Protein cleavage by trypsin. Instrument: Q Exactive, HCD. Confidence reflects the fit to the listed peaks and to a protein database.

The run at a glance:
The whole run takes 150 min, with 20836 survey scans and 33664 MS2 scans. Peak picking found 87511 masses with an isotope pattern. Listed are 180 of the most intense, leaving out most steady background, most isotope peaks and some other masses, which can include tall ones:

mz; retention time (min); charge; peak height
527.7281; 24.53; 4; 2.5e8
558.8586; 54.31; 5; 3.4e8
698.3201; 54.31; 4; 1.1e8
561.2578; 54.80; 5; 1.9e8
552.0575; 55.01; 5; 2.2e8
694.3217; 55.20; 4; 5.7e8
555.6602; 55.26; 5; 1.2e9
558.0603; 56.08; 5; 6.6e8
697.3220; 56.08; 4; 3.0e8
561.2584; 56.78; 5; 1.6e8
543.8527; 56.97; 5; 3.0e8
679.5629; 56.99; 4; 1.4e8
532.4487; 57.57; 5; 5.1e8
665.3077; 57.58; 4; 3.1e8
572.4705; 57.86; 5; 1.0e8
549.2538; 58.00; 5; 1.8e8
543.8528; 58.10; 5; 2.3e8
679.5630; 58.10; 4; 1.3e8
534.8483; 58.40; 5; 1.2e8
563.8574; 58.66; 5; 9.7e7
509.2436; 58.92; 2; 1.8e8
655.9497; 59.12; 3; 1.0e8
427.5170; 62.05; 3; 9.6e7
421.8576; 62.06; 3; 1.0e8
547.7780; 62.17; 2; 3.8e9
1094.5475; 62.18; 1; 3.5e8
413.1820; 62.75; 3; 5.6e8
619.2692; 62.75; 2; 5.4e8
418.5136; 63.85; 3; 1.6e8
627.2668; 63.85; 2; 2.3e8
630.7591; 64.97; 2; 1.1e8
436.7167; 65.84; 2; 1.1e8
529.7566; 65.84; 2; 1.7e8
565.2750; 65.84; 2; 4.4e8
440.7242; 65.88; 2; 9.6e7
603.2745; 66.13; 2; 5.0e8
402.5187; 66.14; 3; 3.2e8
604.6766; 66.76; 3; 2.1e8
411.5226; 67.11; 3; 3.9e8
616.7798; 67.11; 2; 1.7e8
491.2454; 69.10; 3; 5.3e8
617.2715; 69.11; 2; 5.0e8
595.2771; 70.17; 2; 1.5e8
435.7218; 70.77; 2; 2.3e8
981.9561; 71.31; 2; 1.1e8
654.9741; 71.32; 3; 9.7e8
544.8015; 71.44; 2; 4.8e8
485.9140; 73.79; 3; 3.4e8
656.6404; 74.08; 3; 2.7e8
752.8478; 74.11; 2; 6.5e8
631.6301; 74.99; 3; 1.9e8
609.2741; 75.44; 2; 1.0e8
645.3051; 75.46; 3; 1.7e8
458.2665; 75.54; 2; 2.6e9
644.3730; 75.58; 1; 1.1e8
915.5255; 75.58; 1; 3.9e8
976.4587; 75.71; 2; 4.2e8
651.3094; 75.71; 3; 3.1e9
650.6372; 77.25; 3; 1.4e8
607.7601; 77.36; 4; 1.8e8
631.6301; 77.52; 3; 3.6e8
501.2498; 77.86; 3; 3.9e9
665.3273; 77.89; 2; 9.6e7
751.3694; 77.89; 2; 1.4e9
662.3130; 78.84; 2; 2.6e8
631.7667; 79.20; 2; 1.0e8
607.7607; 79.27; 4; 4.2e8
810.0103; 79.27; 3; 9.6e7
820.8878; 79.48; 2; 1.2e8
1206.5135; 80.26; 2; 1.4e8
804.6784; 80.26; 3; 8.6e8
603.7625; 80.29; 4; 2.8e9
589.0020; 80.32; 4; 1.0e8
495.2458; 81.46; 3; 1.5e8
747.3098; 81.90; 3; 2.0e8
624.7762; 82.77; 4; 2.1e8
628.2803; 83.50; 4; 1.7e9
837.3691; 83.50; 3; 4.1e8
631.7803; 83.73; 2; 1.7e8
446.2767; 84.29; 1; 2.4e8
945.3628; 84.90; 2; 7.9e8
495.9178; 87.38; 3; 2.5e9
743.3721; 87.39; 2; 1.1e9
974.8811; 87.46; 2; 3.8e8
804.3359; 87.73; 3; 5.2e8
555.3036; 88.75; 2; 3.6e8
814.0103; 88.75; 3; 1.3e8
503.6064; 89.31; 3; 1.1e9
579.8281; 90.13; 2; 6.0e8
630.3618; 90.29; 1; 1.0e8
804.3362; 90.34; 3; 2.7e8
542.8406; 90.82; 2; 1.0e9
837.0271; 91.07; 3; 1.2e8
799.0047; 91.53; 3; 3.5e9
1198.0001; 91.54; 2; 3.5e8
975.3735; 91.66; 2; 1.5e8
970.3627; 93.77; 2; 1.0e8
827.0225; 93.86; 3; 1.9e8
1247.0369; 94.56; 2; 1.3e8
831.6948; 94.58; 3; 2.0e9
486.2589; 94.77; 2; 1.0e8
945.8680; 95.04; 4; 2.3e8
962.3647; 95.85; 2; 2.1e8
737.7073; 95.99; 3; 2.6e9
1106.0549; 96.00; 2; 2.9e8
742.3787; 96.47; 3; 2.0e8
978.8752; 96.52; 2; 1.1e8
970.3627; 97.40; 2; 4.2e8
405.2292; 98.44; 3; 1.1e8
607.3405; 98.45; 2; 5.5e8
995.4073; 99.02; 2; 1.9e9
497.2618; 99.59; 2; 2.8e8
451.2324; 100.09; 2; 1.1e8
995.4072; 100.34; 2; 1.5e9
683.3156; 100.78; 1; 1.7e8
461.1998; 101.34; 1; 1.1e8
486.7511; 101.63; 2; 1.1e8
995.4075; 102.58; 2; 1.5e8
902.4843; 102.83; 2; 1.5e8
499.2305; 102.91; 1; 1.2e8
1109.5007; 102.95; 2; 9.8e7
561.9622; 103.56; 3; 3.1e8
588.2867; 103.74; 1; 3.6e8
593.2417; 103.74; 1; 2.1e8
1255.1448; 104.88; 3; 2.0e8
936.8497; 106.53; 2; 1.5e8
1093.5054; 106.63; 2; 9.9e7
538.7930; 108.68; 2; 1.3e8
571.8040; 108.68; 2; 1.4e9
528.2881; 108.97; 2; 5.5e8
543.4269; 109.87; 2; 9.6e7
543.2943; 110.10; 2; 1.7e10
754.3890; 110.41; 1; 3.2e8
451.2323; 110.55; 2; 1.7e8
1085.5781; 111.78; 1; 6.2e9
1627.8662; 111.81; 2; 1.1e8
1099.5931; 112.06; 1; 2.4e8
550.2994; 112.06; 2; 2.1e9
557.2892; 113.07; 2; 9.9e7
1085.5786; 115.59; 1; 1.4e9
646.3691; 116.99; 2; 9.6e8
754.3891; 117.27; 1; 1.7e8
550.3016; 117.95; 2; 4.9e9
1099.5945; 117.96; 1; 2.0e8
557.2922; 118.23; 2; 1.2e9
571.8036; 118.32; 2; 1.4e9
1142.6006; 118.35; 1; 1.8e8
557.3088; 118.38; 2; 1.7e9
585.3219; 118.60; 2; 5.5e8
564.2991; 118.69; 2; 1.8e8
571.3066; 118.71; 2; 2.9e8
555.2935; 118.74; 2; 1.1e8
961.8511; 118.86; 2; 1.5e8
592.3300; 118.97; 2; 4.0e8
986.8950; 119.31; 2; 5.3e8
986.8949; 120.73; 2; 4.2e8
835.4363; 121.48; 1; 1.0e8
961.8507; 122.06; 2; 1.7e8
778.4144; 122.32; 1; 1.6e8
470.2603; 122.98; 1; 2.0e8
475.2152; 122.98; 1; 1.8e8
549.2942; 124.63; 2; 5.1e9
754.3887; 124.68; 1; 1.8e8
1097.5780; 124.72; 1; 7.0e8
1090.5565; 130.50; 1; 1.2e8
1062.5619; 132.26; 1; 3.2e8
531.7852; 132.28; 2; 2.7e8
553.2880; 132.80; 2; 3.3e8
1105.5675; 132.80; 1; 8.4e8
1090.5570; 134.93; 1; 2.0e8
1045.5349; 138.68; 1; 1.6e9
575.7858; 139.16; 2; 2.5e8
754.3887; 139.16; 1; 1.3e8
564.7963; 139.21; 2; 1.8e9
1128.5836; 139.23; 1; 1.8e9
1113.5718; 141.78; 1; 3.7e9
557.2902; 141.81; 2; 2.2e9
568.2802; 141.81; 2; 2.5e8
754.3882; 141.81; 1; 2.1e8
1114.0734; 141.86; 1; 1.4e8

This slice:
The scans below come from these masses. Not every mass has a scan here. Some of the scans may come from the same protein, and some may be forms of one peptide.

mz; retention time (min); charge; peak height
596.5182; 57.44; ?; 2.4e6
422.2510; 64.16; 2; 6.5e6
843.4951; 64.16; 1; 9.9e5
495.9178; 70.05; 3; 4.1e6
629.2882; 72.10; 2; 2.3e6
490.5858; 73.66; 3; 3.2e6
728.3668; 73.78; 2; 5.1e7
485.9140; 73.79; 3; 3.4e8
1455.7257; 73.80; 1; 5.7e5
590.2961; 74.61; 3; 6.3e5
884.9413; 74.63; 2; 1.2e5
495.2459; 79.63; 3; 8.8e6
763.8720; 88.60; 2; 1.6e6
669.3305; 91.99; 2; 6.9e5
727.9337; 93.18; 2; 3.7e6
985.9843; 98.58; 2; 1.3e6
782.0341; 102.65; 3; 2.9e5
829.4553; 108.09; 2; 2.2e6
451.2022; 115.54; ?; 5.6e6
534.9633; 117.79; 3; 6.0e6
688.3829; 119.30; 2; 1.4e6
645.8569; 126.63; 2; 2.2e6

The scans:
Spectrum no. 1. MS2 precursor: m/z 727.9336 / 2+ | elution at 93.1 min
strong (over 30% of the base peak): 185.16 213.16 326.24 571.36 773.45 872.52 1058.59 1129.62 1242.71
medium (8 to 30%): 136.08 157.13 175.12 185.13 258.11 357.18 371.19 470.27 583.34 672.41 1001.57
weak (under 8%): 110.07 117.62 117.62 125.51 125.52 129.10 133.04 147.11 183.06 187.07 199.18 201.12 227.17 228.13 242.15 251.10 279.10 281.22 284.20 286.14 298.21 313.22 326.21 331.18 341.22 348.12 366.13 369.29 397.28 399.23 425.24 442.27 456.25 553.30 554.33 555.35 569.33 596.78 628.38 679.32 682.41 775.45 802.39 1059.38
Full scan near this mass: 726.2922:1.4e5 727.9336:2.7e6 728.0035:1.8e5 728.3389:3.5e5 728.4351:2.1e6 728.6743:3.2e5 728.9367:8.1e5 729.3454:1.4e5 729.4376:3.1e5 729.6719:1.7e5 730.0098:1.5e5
Potential peptides: unassigned

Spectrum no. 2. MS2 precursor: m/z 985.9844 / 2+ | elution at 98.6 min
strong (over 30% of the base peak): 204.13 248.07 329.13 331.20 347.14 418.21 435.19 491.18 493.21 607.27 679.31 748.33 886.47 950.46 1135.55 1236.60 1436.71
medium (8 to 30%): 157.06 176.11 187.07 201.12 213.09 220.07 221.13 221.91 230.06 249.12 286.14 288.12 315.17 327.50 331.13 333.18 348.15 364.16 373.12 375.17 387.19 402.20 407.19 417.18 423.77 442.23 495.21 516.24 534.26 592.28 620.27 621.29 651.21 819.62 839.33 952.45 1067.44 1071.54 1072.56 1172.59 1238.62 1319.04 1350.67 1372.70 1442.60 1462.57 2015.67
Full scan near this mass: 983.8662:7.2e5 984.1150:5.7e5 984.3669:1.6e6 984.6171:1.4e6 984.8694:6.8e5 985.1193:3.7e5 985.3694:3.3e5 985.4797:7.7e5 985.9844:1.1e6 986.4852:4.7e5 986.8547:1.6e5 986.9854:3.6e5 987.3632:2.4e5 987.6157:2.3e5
Potential peptides:
#1 FTGEVSLTGQPFVM[+15.9949]DPTK via the M+1 peak | 90%
Assignments:
221.13,a2
249.12,b2
286.14,internal GEV
288.12,internal TGE
387.19,internal TGEV
407.19,a4
417.18,b4-H2O
435.19,b4
442.23,y4-H2O
516.24,b5-H2O
534.26,b5
607.27,y5
621.29,b6
886.47,y8-CH4SO
950.46,y8
1071.54,y10-CH4SO
1135.55,y10
1172.59,y11-CH4SO
1236.60,y11
1436.71,y13

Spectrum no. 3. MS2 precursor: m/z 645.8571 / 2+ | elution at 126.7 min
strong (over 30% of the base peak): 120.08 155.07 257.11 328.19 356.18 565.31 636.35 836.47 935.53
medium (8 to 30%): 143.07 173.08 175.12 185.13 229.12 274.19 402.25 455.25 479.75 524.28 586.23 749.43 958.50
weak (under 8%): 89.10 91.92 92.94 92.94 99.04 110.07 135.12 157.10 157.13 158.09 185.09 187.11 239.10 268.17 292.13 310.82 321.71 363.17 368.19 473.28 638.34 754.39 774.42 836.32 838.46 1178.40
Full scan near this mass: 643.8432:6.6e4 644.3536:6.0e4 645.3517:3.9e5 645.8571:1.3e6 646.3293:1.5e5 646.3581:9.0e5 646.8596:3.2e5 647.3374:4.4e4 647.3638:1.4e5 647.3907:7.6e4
Potential peptides:
#1 [+27.9949]-DLVVSLAYQVR | 85%
Assignments:
157.13,internal LA-CO
158.09,y1-NH3
175.12,y1
185.13,internal LA
187.11,internal VS
229.12,a2
239.10,b2-H2O
257.11,b2
274.19,y2
292.13,internal YQ
328.19,a3
356.18,b3
363.17,internal AYQ
402.25,y3
455.25,b4
524.28,b5-H2O
565.31,y4
636.35,y5
749.43,y6
836.47,y7
935.53,y8

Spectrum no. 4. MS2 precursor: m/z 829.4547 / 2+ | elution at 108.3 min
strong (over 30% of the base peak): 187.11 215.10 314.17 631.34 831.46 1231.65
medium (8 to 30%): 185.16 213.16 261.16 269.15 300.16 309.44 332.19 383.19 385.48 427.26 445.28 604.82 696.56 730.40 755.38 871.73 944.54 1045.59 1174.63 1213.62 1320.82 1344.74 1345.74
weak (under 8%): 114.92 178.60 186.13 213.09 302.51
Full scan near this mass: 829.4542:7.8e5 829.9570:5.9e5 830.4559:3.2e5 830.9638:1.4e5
Potential peptides: no confident match

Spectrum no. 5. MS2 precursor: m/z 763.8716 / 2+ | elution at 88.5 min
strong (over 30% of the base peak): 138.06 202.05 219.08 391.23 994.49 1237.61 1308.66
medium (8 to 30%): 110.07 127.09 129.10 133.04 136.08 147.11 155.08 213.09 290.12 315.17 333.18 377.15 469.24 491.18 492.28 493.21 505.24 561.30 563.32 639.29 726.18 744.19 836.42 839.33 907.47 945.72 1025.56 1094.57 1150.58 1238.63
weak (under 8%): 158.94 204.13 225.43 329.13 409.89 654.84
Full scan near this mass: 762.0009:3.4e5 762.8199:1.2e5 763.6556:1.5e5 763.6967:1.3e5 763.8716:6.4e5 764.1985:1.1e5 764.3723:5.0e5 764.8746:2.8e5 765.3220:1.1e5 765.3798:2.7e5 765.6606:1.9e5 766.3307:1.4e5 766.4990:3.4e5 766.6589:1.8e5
Potential peptides:
#1 AM[+15.9949]GSAVSAC[+57.0215]LATPFK | 99%
Assignments:
129.10,y1-H2O
133.04,imm(C(cam))
147.11,y1
155.08,b2-CH4SO
219.08,b2
315.17,internal GSAV
391.23,y3
469.24,b6-CH4SO
492.28,y4
563.32,y5
907.47,y8
994.49,y9
1308.66,y13

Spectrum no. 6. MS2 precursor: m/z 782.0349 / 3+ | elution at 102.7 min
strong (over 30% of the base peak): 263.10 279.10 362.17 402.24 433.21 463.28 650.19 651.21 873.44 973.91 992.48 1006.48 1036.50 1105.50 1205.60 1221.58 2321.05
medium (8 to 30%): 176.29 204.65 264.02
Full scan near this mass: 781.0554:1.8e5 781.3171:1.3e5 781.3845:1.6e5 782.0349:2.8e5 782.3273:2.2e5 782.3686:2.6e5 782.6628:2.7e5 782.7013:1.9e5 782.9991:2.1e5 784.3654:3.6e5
Potential peptides: unassigned

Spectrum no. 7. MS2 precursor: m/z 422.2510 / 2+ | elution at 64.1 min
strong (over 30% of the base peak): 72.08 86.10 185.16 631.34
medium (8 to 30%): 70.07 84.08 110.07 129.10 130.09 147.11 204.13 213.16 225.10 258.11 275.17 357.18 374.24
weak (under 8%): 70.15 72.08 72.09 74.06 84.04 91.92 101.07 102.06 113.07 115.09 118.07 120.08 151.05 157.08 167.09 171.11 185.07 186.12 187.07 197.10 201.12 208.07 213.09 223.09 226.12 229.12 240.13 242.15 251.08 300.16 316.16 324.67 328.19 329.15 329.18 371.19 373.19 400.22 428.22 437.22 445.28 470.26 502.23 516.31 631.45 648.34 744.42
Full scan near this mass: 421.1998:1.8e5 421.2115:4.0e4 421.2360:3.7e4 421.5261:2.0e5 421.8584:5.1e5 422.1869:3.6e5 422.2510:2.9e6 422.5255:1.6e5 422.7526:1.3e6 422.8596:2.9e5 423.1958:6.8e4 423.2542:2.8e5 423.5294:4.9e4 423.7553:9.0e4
Potential peptides:
#1 VLDAALGGK | 99%
Assignments:
72.08,imm(V)
84.08,imm(K-NH3)
86.10,imm(L/I)
129.10,y1-H2O
130.09,y1-NH3
147.11,y1
171.11,internal LG
185.16,a2
186.12,y2-H2O
187.07,internal DA
201.12,internal LD-CO
204.13,y2
213.16,b2
229.12,internal LD
242.15,internal ALG
258.11,internal DAA
300.16,internal LDA
328.19,b3
371.19,internal LDAA
374.24,y4
445.28,y5
470.26,b5
516.31,y6
631.34,y7
744.42,y8

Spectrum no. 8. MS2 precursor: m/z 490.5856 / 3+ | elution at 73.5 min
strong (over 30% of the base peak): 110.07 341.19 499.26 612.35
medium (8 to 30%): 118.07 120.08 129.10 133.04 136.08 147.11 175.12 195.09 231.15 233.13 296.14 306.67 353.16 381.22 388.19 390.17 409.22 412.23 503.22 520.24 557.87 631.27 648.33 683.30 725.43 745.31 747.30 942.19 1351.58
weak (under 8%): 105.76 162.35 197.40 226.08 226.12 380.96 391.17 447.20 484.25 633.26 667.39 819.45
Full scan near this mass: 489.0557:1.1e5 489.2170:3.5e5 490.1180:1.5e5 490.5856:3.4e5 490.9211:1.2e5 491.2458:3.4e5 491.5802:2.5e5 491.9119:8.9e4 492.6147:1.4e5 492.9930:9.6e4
Potential peptides:
#1 MLE[+14.0157]DQNLISAHGK | 70%
#2 MLED[+14.0157]QNLISAHGK | 10%
Too few site-determining ions to place the modification firmly.
Assignments under the best match:
110.07,imm(H)
129.10,y1-H2O
147.11,y1
195.09,internal HG
296.14,internal SAH
306.67,y6++
341.19,y3
353.16,internal SAHG
388.19,b3
409.22,internal ISAH
412.23,y4
499.26,y5
503.22,b4
612.35,y6
631.27,b5
725.43,y7
745.31,b6

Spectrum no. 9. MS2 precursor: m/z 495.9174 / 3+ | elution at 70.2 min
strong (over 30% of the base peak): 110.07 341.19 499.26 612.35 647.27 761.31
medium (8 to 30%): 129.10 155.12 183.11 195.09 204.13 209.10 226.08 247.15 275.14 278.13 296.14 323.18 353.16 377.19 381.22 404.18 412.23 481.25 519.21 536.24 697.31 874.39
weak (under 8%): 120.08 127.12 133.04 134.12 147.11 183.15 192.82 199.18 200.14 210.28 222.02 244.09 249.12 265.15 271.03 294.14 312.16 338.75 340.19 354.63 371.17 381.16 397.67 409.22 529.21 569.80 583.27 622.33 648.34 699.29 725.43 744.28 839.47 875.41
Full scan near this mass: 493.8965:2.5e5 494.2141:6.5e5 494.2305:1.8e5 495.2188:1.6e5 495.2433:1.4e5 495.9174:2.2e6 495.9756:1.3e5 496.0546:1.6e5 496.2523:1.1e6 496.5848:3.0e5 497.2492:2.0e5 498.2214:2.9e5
Potential peptides:
#1 M[+15.9949]LE[+14.0157]DQNLISAHGK | 40%
Assignments:
110.07,imm(H)
129.10,y1-H2O
147.11,y1
195.09,internal HG
204.13,y2
209.10,internal AH
244.09,internal DQ
278.13,internal SAH-H2O
296.14,internal SAH
323.18,y3-H2O
340.19,b3-CH4SO
341.19,y3
353.16,internal SAHG
404.18,b3
409.22,internal ISAH
412.23,y4
481.25,y5-H2O
499.26,y5
519.21,b4
583.27,b5-CH4SO
612.35,y6
647.27,b5
697.31,b6-CH4SO
725.43,y7
744.28,b6-NH3
761.31,b6
839.47,y8
874.39,b7

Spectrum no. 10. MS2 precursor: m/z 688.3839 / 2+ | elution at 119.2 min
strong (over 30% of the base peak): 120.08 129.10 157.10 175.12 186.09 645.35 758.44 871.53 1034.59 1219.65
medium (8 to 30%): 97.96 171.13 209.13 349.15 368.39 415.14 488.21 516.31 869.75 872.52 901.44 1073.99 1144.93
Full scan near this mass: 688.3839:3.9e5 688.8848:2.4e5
Potential peptides:
#1 GVGQYLIEEVIR | 99%
Assignments:
129.10,a2
157.10,b2
175.12,y1
186.09,internal GQ
349.15,internal GQY
488.21,b5-NH3
516.31,y4
645.35,y5
758.44,y6
871.53,y7
1034.59,y8
1219.65,y10

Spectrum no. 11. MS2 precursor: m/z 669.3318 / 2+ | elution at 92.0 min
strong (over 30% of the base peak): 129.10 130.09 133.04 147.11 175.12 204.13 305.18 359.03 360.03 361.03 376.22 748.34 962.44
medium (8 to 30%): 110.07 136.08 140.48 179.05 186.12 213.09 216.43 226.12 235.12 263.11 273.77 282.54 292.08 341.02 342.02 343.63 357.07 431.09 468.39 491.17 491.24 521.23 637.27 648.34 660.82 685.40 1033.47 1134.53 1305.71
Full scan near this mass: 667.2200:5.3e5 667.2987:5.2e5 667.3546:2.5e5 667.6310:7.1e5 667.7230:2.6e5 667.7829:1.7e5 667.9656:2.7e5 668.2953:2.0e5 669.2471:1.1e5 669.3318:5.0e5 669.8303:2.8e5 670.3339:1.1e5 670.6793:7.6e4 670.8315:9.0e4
Potential peptides:
#1 [+27.9949]-RDWYVVDATGK | 75%
Assignments:
129.10,y1-H2O
130.09,y1-NH3
136.08,imm(Y)
147.11,y1
186.12,y2-H2O
204.13,y2
305.18,y3
376.22,y4
491.24,y5
660.82,parent-NH3++
748.34,b5
962.44,b7
1033.47,b8
1134.53,b9

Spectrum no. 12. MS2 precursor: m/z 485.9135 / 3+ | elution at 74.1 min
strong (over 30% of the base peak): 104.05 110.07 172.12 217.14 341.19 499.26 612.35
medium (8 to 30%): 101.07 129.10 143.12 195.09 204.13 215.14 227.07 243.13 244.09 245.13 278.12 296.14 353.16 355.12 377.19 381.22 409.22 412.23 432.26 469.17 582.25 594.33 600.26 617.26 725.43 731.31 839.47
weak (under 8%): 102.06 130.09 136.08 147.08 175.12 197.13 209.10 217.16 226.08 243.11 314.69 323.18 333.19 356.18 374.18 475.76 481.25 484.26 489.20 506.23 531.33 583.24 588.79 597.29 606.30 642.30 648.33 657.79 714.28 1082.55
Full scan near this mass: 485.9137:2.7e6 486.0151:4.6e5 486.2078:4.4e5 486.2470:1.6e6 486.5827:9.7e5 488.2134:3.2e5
Potential peptides:
#1 MLEDQNLISAHGK | 99%
Assignments:
101.07,imm(Q)
102.06,imm(E)
104.05,imm(M)
110.07,imm(H)
129.10,y1-H2O
130.09,y1-NH3
195.09,internal HG
204.13,y2
209.10,internal AH
215.14,internal LE-CO
217.14,a2
243.11,internal QN
243.13,internal LE
244.09,internal DQ
245.13,b2
278.12,internal SAH-H2O
296.14,internal SAH
323.18,y3-H2O
341.19,y3
353.16,internal SAHG
374.18,b3
409.22,internal ISAH
412.23,y4
475.76,y9-NH3++
481.25,y5-H2O
484.26,y9++
489.20,b4
499.26,y5
594.33,y6-H2O
597.29,y11-H2O++
606.30,y11++
612.35,y6
617.26,b5
714.28,b6-NH3
725.43,y7
731.31,b6
839.47,y8
1082.55,y10

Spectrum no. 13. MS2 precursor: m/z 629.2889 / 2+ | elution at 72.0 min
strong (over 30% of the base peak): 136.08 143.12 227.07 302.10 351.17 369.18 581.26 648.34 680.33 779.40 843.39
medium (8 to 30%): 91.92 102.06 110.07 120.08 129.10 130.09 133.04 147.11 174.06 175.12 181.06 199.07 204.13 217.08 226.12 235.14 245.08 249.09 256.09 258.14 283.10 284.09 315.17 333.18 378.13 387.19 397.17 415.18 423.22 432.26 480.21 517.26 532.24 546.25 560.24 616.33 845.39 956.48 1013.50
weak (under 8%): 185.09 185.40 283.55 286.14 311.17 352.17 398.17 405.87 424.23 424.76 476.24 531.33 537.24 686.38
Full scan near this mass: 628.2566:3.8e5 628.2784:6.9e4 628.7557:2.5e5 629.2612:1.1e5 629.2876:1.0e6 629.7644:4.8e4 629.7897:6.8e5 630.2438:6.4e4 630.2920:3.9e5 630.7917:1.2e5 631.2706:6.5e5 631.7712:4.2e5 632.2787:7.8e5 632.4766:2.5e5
Potential peptides: unassigned

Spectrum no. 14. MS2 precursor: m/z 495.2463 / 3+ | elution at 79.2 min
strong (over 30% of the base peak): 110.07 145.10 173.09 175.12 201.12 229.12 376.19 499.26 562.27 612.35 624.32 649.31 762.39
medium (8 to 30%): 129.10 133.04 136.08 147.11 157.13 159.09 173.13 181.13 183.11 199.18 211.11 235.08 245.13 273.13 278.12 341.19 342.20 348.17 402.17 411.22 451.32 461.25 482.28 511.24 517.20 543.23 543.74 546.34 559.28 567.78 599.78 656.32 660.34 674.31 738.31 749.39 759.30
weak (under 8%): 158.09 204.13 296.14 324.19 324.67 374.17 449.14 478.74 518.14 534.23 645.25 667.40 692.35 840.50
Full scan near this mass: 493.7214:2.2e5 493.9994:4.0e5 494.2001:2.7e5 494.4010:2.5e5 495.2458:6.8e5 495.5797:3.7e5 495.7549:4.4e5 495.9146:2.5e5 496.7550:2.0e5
Compared with scan 12, the neutral mass is about 28.00 Da heavier. Recurring here: scan 12's y2, y3, y5 and y6. Moved by the same mass: scan 12's b2 to 273.13, b3 to 402.17, b4 to 517.20, b5 to 645.25, b6 to 759.30.
Potential peptides:
#1 [+27.9949]-MLEDQNLISAHGK | 85%
Assignments:
110.07,imm(H)
129.10,y1-H2O
147.11,y1
204.13,y2
245.13,a2
273.13,b2
341.19,y3
374.17,a3
402.17,b3
499.26,y5
517.20,b4
612.35,y6
645.25,b5
759.30,b6

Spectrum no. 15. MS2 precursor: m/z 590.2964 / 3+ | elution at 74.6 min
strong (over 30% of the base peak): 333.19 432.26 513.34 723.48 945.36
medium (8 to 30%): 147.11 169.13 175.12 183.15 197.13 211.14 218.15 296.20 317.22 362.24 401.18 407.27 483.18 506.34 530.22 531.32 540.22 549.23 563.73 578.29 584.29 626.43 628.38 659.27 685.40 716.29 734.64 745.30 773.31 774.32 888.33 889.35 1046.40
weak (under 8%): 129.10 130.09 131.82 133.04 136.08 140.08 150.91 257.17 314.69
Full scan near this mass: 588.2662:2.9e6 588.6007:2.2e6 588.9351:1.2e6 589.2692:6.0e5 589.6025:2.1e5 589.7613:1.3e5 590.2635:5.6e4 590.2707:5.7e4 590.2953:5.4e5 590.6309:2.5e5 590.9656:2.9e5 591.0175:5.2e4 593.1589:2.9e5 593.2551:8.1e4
Potential peptides:
#1 ERDEENDGTPLPVVAK | 99%
Assignments:
129.10,y1-H2O
130.09,y1-NH3
147.11,y1
169.13,internal PV-CO
183.15,internal PL-CO
197.13,internal PV
211.14,internal PL
218.15,y2
257.17,y5++
296.20,internal PVV
317.22,y3
362.24,y7++
401.18,b3
407.27,internal PLPV
506.34,internal PLPVV
513.34,y5
530.22,b4
584.29,parent-H2O+++
626.43,y6
659.27,b5
723.48,y7
773.31,b6
888.33,b7
945.36,b8
1046.40,b9

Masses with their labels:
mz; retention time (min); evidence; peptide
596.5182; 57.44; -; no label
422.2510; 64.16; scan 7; VLDAALGGK
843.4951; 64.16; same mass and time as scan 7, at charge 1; VLDAALGGK
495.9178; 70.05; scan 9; M[+15.9949]LE[+14.0157]DQNLISAHGK (only a guess)
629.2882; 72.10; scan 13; no label
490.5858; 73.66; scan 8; MLE[+14.0157]DQNLISAHGK (uncertain)
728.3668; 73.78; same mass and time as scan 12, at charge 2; MLEDQNLISAHGK
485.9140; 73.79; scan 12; MLEDQNLISAHGK
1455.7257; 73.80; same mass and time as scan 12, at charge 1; MLEDQNLISAHGK
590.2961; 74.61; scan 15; ERDEENDGTPLPVVAK
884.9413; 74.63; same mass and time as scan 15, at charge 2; ERDEENDGTPLPVVAK
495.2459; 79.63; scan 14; [+27.9949]-MLEDQNLISAHGK
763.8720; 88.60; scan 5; AM[+15.9949]GSAVSAC[+57.0215]LATPFK
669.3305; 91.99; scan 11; [+27.9949]-RDWYVVDATGK (uncertain)
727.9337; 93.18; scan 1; no label
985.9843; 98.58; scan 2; FTGEVSLTGQPFVM[+15.9949]DPTK via the M+1 peak
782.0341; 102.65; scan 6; no label
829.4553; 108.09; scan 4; no label
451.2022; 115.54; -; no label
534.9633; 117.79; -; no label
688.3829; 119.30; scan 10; GVGQYLIEEVIR
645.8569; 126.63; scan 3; [+27.9949]-DLVVSLAYQVR